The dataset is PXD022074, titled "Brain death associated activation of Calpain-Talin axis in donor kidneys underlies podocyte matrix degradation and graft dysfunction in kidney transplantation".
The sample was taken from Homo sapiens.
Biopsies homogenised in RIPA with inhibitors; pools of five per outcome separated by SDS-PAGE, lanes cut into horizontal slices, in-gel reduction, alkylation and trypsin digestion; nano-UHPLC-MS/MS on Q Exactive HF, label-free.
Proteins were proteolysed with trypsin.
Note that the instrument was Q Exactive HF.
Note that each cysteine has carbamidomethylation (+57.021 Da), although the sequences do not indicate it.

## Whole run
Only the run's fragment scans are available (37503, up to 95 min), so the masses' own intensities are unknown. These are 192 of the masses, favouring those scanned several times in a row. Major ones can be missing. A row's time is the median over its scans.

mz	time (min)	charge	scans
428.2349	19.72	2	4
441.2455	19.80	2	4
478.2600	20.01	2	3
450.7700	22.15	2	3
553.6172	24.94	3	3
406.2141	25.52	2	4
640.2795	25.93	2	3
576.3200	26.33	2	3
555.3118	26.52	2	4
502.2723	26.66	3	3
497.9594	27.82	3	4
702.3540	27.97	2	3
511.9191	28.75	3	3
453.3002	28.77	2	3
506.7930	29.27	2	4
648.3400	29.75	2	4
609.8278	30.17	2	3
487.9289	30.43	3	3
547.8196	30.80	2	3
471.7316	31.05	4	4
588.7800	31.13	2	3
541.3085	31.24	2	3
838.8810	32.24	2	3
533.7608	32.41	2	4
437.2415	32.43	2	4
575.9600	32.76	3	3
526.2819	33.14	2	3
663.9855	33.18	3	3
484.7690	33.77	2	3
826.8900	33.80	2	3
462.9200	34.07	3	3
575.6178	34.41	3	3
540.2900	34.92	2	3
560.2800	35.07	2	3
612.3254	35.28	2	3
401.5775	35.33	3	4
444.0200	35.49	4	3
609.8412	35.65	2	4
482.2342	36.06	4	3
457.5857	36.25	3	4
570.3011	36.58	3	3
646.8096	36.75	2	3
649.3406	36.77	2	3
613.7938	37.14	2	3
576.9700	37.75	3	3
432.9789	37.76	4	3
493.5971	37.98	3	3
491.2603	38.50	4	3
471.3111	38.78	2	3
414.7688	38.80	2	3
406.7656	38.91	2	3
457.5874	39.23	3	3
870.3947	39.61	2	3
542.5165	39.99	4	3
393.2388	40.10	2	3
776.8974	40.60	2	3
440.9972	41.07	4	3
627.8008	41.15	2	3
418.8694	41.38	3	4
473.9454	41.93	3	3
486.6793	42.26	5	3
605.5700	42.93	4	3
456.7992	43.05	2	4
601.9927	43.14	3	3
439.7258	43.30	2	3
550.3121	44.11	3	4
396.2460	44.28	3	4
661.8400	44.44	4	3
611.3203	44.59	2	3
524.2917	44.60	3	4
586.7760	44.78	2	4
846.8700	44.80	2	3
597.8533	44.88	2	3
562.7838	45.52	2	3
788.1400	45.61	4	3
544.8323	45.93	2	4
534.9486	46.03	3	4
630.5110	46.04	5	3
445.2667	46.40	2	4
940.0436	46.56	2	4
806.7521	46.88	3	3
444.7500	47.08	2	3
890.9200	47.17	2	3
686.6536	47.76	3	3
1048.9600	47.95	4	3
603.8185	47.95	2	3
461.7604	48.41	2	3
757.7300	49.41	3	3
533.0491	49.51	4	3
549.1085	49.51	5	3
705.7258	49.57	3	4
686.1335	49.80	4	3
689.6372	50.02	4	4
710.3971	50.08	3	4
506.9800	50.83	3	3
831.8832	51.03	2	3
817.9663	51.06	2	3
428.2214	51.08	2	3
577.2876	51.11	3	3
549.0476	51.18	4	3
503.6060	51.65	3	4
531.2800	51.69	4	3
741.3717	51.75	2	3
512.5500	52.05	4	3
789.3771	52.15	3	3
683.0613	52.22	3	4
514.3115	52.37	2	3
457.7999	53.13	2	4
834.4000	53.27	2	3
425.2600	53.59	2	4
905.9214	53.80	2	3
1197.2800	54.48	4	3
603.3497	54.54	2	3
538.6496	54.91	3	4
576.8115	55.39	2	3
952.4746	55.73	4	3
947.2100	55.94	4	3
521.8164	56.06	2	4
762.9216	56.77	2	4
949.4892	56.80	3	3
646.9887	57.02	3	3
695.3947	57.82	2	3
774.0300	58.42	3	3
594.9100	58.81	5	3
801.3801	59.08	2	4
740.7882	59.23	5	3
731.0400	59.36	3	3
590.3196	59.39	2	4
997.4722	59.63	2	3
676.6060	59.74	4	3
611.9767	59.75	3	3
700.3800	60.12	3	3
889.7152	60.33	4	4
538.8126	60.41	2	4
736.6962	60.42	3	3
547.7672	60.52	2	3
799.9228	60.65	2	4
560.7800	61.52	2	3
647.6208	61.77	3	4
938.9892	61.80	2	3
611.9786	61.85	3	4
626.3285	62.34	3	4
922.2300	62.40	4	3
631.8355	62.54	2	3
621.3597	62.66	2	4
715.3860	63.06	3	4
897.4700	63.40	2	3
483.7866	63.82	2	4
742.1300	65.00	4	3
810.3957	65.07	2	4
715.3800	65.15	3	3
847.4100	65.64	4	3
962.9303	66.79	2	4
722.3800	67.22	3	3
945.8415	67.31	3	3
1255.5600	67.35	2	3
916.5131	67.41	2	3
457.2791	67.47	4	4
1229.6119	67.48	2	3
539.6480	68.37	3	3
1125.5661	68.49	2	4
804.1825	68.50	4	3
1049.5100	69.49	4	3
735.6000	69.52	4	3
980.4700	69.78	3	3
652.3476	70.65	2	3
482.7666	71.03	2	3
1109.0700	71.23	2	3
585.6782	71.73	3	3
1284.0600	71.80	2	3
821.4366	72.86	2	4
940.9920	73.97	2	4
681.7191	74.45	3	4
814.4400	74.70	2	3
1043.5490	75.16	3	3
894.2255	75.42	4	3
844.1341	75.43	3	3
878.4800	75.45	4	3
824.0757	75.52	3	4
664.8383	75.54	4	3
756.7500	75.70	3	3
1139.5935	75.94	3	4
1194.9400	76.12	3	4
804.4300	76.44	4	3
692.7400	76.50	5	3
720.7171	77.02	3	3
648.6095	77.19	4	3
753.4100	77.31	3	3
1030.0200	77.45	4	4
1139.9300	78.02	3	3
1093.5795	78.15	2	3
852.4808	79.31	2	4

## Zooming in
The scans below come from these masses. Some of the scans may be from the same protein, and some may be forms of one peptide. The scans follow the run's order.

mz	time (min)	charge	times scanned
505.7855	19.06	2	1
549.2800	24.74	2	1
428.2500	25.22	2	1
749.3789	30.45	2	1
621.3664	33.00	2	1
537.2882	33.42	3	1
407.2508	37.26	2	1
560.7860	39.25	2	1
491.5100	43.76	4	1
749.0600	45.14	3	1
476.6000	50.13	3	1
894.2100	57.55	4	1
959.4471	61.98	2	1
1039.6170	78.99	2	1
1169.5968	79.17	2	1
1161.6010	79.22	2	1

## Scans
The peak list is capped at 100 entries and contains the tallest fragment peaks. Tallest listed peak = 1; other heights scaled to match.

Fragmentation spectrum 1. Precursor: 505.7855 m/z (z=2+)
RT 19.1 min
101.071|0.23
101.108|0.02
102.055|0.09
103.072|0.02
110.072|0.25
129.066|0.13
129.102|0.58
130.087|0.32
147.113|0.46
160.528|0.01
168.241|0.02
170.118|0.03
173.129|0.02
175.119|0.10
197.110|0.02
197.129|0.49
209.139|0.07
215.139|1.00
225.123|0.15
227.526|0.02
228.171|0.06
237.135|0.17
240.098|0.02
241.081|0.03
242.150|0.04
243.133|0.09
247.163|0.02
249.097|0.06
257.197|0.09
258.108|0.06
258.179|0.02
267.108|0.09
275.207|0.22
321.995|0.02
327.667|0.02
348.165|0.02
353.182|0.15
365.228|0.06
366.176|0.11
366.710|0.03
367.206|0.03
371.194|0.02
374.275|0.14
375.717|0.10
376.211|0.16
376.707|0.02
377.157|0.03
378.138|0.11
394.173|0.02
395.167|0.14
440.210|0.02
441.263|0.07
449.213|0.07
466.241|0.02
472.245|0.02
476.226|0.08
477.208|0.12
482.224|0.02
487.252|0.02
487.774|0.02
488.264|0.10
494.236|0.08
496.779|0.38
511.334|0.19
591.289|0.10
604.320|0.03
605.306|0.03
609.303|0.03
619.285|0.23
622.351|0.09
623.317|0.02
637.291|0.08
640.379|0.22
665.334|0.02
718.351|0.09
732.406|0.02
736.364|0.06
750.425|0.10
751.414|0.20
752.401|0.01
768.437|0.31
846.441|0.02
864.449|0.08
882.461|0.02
Peak annotations: y1 at 147.113 | y2 at 275.207 | y3 at 374.275 | y4 at 511.334 | y5 at 640.379 | y6 at 768.437 | y7^2+ at 441.263 | b2 at 243.133 | b3 at 371.194 | b5 at 637.291 | b6 at 736.364 | b7 at 864.449 | y1-18 at 129.102 | y1-17 at 130.087 | y2-18 at 257.197 | y2-17 at 258.179 | y6-18 at 750.425 | y6-17 at 751.414 | y6-18^2+ at 375.717 | y6-17^2+ at 376.211 | b2-18 at 225.123 | b3-18 at 353.182 | b4-18 at 482.224 | b5-18 at 619.285 | b6-18 at 718.351 | b7-18 at 846.441 | a1 at 102.055 | a2 at 215.139 | precursor-18^2+ at 496.779 | internal HV-28 at 209.139 | internal VK at 228.171 | internal HV at 237.135 | internal QE-18 at 240.098 | internal IQ at 242.150 | internal EH-18 at 249.097 | internal QE at 258.108 | internal EH at 267.108 | internal EHV-18 at 348.165 | internal HVK at 365.228 | internal EHV at 366.176 | internal QEH-18 at 377.157 | internal QEH at 395.167 | internal QEHV at 494.236 | Imm-Q at 101.071 | Imm-K at 101.108 | Imm-H at 110.072
Likeliest peptide: EIQEHVKK 0.99
Protein: Acyl-coenzyme A synthetase ACSM3, mitochondrial (ACSM3, Q53FZ2)

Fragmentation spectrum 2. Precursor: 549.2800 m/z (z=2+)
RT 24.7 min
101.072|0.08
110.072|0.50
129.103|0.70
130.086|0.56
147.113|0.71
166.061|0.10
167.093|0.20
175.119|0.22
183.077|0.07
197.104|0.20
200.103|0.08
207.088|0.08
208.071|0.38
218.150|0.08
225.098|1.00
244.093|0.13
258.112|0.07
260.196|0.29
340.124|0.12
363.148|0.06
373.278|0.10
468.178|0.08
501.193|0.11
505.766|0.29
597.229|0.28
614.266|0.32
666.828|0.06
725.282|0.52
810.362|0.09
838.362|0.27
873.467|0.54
Peak annotations: y1 at 147.113 | y2 at 260.196 | y3 at 373.278 | y7 at 873.467 | y8^2+ at 505.766 | b2 at 225.098 | b3 at 340.124 | b4 at 468.178 | b5 at 597.229 | b6 at 725.282 | b6^2+ at 363.148 | b7 at 838.362 | y1-18 at 129.103 | y1-17 at 130.086 | b2-18 at 207.088 | a2 at 197.104 | internal DQ at 244.093 | internal DQEQ at 501.193 | Imm-Q at 101.072 | Imm-H at 110.072
Likeliest peptide: SHDQEQLIK 0.90
Protein: Acyl-coenzyme A synthetase ACSM3, mitochondrial (ACSM3, Q53FZ2)

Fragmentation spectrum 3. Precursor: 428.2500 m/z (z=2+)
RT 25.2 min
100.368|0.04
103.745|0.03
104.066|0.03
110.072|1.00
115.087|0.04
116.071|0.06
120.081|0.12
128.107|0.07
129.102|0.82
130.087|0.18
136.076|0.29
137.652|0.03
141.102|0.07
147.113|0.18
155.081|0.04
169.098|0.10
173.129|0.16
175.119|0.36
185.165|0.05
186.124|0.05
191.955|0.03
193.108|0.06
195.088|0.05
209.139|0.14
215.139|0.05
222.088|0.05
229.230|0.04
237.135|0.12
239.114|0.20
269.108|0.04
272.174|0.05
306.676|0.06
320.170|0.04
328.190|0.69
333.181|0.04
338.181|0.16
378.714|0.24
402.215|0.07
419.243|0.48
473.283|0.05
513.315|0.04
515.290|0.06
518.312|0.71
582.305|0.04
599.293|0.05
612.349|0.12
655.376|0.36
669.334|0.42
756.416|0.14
Peak annotations: y1 at 175.119 | y3 at 419.243 | y4 at 518.312 | y5 at 655.376 | y5^2+ at 328.190 | y6 at 756.416 | y6^2+ at 378.714 | b3 at 338.181 | y3-17 at 402.215 | b3-18 at 320.170 | a2 at 173.129 | internal HV-28 at 209.139 | internal HV at 237.135 | internal TH at 239.114 | Imm-H at 110.072
Likeliest peptide: VTHVMIR 0.75
Protein: Tyrosine-protein phosphatase non-receptor type 11 (PTPN11, Q06124), if the peptide is right

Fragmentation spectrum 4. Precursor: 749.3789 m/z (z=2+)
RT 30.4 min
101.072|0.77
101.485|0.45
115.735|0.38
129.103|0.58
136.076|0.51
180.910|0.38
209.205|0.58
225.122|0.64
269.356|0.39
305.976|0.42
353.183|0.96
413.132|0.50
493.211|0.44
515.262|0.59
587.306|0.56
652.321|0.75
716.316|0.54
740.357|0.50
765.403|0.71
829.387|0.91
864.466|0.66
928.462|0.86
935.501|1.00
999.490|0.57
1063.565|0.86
Peak annotations: y5 at 716.316 | y6 at 829.387 | y7 at 928.462 | y8 at 999.490 | y7-64 at 864.466 | y8-64 at 935.501 | y9-64 at 1063.565 | b2-18 at 225.122 | b3-18 at 353.183 | b6-17 at 652.321 | b7-17 at 765.403 | precursor-18^2+ at 740.357 | Imm-Q at 101.072
Likeliest peptide: ELQQAVLHM[+15.9949]EQR 0.40
Protein: Nucleobindin-1 (NUCB1, Q02818), if the peptide is right

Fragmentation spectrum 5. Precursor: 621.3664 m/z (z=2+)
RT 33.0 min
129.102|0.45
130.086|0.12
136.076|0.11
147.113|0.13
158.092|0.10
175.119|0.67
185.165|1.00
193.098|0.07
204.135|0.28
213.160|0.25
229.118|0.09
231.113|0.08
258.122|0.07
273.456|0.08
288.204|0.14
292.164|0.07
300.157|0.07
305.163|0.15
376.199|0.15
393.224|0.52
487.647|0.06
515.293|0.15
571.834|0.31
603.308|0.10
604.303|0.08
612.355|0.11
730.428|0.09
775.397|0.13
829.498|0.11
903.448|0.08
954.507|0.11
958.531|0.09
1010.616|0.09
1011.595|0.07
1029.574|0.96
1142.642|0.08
Peak annotations: y1 at 147.113 | y2 at 204.135 | y6 at 730.428 | y7 at 829.498 | y8 at 958.531 | y9 at 1029.574 | y9^2+ at 515.293 | y10 at 1142.642 | y10^2+ at 571.834 | b2 at 213.160 | y1-18 at 129.102 | y1-17 at 130.086 | a2 at 185.165 | precursor-18^2+ at 612.355 | internal EV at 229.118 | internal AEV at 300.157
Likeliest peptide: VIAEVREQLGK 0.99
Protein: Beta-1-syntrophin (SNTB1, Q13884)

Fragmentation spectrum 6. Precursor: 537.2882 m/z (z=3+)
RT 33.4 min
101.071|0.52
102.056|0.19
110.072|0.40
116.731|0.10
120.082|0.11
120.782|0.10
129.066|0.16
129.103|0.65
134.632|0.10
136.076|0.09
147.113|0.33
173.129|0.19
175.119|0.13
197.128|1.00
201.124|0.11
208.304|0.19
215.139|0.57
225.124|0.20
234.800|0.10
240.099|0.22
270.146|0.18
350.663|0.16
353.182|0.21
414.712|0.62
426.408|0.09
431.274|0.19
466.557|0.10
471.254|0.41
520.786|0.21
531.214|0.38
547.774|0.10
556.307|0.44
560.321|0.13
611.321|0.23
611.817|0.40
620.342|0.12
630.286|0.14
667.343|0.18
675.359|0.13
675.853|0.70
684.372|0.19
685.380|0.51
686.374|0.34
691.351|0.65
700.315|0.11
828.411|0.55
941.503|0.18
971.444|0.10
Peak annotations: y1 at 147.113 | y3 at 431.274 | y4 at 560.321 | y5 at 691.351 | y6 at 828.411 | y6^2+ at 414.712 | y7 at 941.503 | y7^2+ at 471.254 | y8^2+ at 520.786 | y9^2+ at 556.307 | y10^2+ at 620.342 | y11^2+ at 684.372 | y1-18 at 129.103 | y10-18^2+ at 611.321 | y10-17^2+ at 611.817 | y11-18^2+ at 675.359 | y11-17^2+ at 675.853 | b2-18 at 225.124 | b3-18 at 353.182 | a1 at 102.056 | a2 at 215.139 | Imm-Q at 101.071 | Imm-H at 110.072
Likeliest peptide: ELQQAVLHMEQRK 0.99
Protein: Nucleobindin-1 (NUCB1, Q02818)

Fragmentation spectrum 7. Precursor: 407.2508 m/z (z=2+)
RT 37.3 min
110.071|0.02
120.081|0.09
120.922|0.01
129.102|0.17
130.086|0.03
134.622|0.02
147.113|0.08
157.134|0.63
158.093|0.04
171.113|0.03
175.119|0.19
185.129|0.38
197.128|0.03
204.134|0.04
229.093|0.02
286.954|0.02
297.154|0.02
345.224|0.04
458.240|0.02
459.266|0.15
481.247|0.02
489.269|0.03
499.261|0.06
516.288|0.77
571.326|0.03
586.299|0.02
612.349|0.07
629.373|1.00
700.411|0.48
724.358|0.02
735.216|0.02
Peak annotations: y1 at 175.119 | y3 at 345.224 | y4 at 459.266 | y5 at 516.288 | y6 at 629.373 | y7 at 700.411 | b2 at 185.129 | y1-17 at 158.093 | y5-17 at 499.261 | y6-17 at 612.349 | a2 at 157.134 | internal LG at 171.113 | internal GNG at 229.093
Likeliest peptide: LALGNGLR 0.99
Protein: Long-chain fatty acid transport protein 2 (SLC27A2, O14975) (or a close relative)

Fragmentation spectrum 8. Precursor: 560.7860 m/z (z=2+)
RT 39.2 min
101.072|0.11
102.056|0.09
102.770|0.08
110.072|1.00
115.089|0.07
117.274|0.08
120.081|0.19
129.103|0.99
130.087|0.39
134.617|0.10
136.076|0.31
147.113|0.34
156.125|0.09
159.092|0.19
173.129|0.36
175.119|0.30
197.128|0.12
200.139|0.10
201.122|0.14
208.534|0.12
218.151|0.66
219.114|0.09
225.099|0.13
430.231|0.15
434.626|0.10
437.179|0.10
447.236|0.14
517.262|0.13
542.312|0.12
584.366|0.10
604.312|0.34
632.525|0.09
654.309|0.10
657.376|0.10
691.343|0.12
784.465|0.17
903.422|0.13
Peak annotations: y1 at 147.113 | y2 at 218.151 | y4 at 430.231 | y5 at 517.262 | b5 at 604.312 | b6 at 691.343 | b8 at 903.422 | y1-18 at 129.103 | y1-17 at 130.087 | y2-18 at 200.139 | y2-17 at 201.122 | a2 at 197.128 | internal HS at 225.099 | internal HSPD at 437.179 | Imm-Q at 101.072 | Imm-E at 102.056 | Imm-H at 110.072
Likeliest peptide: [-17.0265]-QLEIHSPDAK 0.99
Protein: Beta-1-syntrophin (SNTB1, Q13884)

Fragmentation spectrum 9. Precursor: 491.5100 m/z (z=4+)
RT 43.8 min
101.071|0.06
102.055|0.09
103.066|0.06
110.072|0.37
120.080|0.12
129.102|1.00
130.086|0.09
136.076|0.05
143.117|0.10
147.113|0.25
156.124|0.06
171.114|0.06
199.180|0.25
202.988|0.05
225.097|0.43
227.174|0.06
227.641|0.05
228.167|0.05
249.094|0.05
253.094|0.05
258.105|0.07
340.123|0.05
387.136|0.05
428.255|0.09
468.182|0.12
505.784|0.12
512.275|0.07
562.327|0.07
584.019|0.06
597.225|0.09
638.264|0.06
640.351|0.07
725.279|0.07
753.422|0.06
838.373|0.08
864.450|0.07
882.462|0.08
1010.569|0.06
Peak annotations: y1 at 147.113 | y4 at 512.275 | y5 at 640.351 | y6 at 753.422 | y7 at 882.462 | y8 at 1010.569 | y8^2+ at 505.784 | y9^2+ at 562.327 | b2 at 225.097 | b3 at 340.123 | b4 at 468.182 | b5 at 597.225 | b6 at 725.279 | b7 at 838.373 | y1-18 at 129.102 | y1-17 at 130.086 | y7-18 at 864.450 | internal LI-28 at 199.180 | internal LI at 227.174 | internal HD at 253.094 | internal QE at 258.105 | Imm-Q at 101.071 | Imm-E at 102.055 | Imm-H at 110.072
Likeliest peptide: SHDQEQLIKEIQEHVK isolated at M+2 0.99
Protein: Acyl-coenzyme A synthetase ACSM3, mitochondrial (ACSM3, Q53FZ2)

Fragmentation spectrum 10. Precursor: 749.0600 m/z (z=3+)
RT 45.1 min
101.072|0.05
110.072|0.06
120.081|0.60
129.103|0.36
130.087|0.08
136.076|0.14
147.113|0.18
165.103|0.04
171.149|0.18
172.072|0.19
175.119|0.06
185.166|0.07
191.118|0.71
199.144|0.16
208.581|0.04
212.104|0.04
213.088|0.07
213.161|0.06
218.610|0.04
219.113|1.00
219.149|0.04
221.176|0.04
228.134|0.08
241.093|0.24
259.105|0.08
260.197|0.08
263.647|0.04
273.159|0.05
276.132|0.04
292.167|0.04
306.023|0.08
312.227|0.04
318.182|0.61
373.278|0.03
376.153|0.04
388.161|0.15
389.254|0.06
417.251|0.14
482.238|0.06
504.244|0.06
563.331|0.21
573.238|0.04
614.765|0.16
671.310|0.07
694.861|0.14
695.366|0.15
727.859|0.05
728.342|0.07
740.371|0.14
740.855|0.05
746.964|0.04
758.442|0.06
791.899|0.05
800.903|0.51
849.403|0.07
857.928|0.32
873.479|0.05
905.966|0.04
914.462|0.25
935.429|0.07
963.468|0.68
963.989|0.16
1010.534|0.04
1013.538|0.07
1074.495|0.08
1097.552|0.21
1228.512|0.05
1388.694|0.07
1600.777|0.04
Peak annotations: y1 at 147.113 | y2 at 260.197 | y3 at 373.278 | y6 at 758.442 | y7 at 873.479 | y8 at 1010.534 | y9 at 1097.552 | y11 at 1388.694 | y11^2+ at 694.861 | y13 at 1600.777 | y13^2+ at 800.903 | y14^2+ at 857.928 | y15^2+ at 914.462 | y16^2+ at 963.989 | y17^2+ at 1013.538 | b2 at 219.113 | b3 at 318.182 | b4 at 417.251 | y1-18 at 129.103 | y1-17 at 130.087 | y13-18^2+ at 791.899 | y14-17^2+ at 849.403 | y15-17^2+ at 905.966 | a2 at 191.118 | a4 at 389.254 | internal VV-28 at 171.149 | internal VL-28 at 185.166 | internal VV at 199.144 | internal NP at 212.104 | internal PD at 213.088 | internal VL at 213.161 | internal LN at 228.134 | internal YK at 292.167 | internal VVL at 312.227 | internal PDY at 376.153 | internal PDYK at 504.244 | internal PDYKSH at 728.342 | Imm-Q at 101.072 | Imm-H at 110.072 | Imm-F at 120.081 | Imm-Y at 136.076 | y11^2+ M+1 at 695.366
Likeliest peptide: AFVVLNPDYKSHDQEQLIK isolated at M+1 0.99
Protein: Acyl-coenzyme A synthetase ACSM3, mitochondrial (ACSM3, Q53FZ2)

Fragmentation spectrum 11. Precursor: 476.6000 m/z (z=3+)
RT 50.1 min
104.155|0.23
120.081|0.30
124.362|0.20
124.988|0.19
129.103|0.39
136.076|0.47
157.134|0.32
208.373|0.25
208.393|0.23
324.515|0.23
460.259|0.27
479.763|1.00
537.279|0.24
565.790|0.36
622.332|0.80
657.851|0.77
Peak annotations: y8^2+ at 479.763 | y9^2+ at 537.279 | y10^2+ at 565.790 | y11^2+ at 622.332 | y12^2+ at 657.851 | a2 at 157.134
Likeliest peptide: LALGN[+0.9840]GLRGDVWR 0.99
Protein: Long-chain fatty acid transport protein 2 (SLC27A2, O14975)

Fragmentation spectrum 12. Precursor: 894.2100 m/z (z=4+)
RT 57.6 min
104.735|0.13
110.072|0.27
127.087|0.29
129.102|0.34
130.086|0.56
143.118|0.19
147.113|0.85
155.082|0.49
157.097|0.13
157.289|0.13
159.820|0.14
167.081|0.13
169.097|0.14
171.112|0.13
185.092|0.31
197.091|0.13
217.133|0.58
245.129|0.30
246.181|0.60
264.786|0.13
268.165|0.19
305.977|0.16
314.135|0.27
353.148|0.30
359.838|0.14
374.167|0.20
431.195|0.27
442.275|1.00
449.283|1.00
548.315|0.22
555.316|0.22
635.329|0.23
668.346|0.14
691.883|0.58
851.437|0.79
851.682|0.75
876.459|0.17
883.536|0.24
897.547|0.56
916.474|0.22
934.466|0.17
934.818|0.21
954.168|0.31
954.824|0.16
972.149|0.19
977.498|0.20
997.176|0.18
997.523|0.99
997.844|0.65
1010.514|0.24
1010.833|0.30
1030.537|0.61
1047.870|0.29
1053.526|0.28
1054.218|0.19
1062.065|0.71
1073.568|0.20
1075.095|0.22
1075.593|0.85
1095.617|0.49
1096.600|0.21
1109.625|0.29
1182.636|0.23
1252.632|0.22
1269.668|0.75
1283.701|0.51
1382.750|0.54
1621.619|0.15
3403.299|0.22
Peak annotations: y1 at 147.113 | y2 at 246.181 | y8 at 897.547 | y8^2+ at 449.283 | y10 at 1109.625 | y10^2+ at 555.316 | y12 at 1283.701 | y13 at 1382.750 | y13^2+ at 691.883 | y21^2+ at 1062.065 | y24^2+ at 1252.632 | y27^3+ at 934.818 | y29^3+ at 1010.833 | y32^4+ at 851.682 | b2 at 171.112 | b3 at 268.165 | y1-18 at 129.102 | y1-17 at 130.086 | y17-17^2+ at 876.459 | b10-17 at 1053.526 | a2 at 143.118 | internal PFE at 374.167 | Imm-H at 110.072
Likeliest peptide: IGPFEVENALN[+0.9840]EHPSVAESAVVSSPDPIRGEVVK 0.65; IGPFEVENALNEHPSVAESAVVSSPDPIRGEVVK isolated at M+1 0.10; IGPFEVEN[+0.9840]ALNEHPSVAESAVVSSPDPIRGEVVK 0.05
Protein: Acyl-coenzyme A synthetase ACSM3, mitochondrial (ACSM3, Q53FZ2)

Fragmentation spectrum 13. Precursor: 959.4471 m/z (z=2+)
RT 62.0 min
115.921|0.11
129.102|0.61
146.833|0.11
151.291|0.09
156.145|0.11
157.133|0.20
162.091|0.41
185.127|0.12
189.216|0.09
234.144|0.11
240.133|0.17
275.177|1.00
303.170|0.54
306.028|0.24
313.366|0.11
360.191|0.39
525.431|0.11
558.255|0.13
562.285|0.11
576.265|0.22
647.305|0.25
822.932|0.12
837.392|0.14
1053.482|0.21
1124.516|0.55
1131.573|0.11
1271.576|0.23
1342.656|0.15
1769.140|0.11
Peak annotations: y6 at 562.285 | y10 at 1053.482 | y11 at 1124.516 | y12 at 1271.576 | b2 at 303.170 | b3 at 360.191 | b5 at 576.265 | b6 at 647.305 | y1-18 at 129.102 | b5-18 at 558.255 | a2 at 275.177
Likeliest peptide: [+26.0157]-LYGSEAFATDFQDSAAAK 0.40
Protein: Alpha-1-antichymotrypsin (SERPINA3, P01011), if the peptide is right

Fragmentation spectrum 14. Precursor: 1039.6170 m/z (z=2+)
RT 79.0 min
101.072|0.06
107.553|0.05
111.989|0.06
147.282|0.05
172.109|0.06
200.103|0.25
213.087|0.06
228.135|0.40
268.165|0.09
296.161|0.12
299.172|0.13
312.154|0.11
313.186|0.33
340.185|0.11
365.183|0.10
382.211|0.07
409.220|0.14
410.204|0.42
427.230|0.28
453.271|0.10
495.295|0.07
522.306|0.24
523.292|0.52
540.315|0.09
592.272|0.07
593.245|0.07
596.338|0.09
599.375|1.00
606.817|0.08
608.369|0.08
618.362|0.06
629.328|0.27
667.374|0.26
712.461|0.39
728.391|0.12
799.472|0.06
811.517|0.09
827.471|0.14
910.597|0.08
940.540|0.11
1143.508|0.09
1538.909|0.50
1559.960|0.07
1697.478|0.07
Peak annotations: y5 at 599.375 | y6 at 712.461 | y7 at 811.517 | y8 at 910.597 | y14 at 1538.909 | b2 at 200.103 | b3 at 313.186 | b4 at 427.230 | b5 at 540.315 | b3-17 at 296.161 | b4-18 at 409.220 | b4-17 at 410.204 | b5-18 at 522.306 | b5-17 at 523.292 | a1 at 101.072 | a2 at 172.109 | internal PD at 213.087 | internal LN at 228.135 | internal ALN at 299.172 | internal PDV at 312.154 | internal PLE at 340.185 | internal LPLE at 453.271 | internal PDVFGL at 629.328
Likeliest peptide: QALNLPDVFGLVVLPLELK 0.90
Protein: F-box only protein 7 (FBXO7, Q9Y3I1)

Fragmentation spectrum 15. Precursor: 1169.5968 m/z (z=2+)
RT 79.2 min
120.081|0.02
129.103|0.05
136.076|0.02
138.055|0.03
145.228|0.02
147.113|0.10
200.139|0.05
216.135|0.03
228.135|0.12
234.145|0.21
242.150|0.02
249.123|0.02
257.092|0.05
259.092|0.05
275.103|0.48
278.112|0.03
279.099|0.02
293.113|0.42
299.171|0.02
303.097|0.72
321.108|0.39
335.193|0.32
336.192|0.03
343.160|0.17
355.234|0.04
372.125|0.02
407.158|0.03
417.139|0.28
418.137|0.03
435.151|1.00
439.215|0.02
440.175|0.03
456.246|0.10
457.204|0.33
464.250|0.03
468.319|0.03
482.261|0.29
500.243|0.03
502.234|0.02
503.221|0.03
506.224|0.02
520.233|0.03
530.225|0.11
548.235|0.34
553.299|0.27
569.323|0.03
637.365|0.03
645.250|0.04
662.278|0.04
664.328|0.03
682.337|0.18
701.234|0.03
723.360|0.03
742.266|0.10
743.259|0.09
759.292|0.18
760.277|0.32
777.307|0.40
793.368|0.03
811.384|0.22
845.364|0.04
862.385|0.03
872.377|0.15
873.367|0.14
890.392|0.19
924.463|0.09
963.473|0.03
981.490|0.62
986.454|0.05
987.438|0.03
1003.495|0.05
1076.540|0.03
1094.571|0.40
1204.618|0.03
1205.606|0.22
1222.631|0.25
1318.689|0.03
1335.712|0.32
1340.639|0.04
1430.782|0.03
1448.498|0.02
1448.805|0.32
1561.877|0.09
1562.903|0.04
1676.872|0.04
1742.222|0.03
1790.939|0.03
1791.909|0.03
Peak annotations: no assignments
Likeliest peptide: unknown

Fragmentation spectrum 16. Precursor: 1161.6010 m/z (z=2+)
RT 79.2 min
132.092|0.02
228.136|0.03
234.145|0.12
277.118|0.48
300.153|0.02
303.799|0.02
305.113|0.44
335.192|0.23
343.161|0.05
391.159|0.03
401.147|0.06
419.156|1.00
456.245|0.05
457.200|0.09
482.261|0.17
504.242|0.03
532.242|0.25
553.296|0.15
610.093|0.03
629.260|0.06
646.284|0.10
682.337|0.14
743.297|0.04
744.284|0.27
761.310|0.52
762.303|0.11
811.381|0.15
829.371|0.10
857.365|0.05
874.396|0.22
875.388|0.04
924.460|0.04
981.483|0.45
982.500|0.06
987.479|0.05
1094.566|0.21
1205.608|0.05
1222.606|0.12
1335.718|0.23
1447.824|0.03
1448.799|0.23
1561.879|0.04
Peak annotations: y2 at 234.145 | y3 at 335.192 | y4 at 482.261 | y5 at 553.296 | y6 at 682.337 | y7 at 811.381 | y8 at 924.460 | y9 at 981.483 | y10 at 1094.566 | y12 at 1335.718 | y13 at 1448.799 | y14 at 1561.879 | b2 at 305.113 | b3 at 419.156 | b4 at 532.242 | b5 at 646.284 | b6 at 761.310 | b7 at 874.396 | b8 at 987.479 | y11-17 at 1205.608 | b3-18 at 401.147 | b5-17 at 629.260 | b6-18 at 743.297 | b6-17 at 744.284 | b7-17 at 857.365 | a2 at 277.118 | a3 at 391.159 | a4 at 504.242 | internal NL at 228.136 | internal GIE at 300.153 | internal LND at 343.161 | internal LNDI at 456.245
Likeliest peptide: [+26.0157]-DYNLNDILLQLGIEEAFTSK 0.75
Protein: Alpha-1-antichymotrypsin (SERPINA3, P01011), if the peptide is right

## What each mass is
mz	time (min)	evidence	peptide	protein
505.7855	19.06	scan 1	EIQEHVKK	ACSM3
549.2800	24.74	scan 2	SHDQEQLIK	ACSM3
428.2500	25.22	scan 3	VTHVMIR (uncertain)	PTPN11, if the peptide is right
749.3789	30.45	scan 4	ELQQAVLHM[+15.9949]EQR (only a guess)	NUCB1, if the peptide is right
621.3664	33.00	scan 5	VIAEVREQLGK	SNTB1
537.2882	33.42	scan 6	ELQQAVLHMEQRK	NUCB1
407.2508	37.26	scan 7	LALGNGLR	SLC27A2 (or a close relative)
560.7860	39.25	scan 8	[-17.0265]-QLEIHSPDAK	SNTB1
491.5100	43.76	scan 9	SHDQEQLIKEIQEHVK isolated at M+2	ACSM3
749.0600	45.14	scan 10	AFVVLNPDYKSHDQEQLIK isolated at M+1	ACSM3
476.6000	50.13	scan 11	LALGN[+0.9840]GLRGDVWR	SLC27A2
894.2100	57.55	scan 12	IGPFEVENALN[+0.9840]EHPSVAESAVVSSPDPIRGEVVK (modification uncertain)	ACSM3
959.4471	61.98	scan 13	[+26.0157]-LYGSEAFATDFQDSAAAK (only a guess)	SERPINA3, if the peptide is right
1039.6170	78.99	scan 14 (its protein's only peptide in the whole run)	QALNLPDVFGLVVLPLELK	FBXO7 (rests on one peptide)
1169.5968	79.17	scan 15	unlabelled	-
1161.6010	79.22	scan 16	[+26.0157]-DYNLNDILLQLGIEEAFTSK (uncertain)	SERPINA3, if the peptide is right

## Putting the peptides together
- Scans 1, 2, 9, 10 and 12: 5 peptides of Acyl-coenzyme A synthetase ACSM3, mitochondrial (ACSM3, Q53FZ2). These scans cover residues 488-548 of its 586 residues.
- Scans 5 and 8: 2 peptides of Beta-1-syntrophin (SNTB1, Q13884). These scans cover residues 264-273 and 304-314 of its 538 residues.
- Scans 7 and 11: 2 peptides of Long-chain fatty acid transport protein 2 (SLC27A2, O14975). These scans cover residues 335-347 of its 620 residues. 1 of the peptides could also come from a close relative.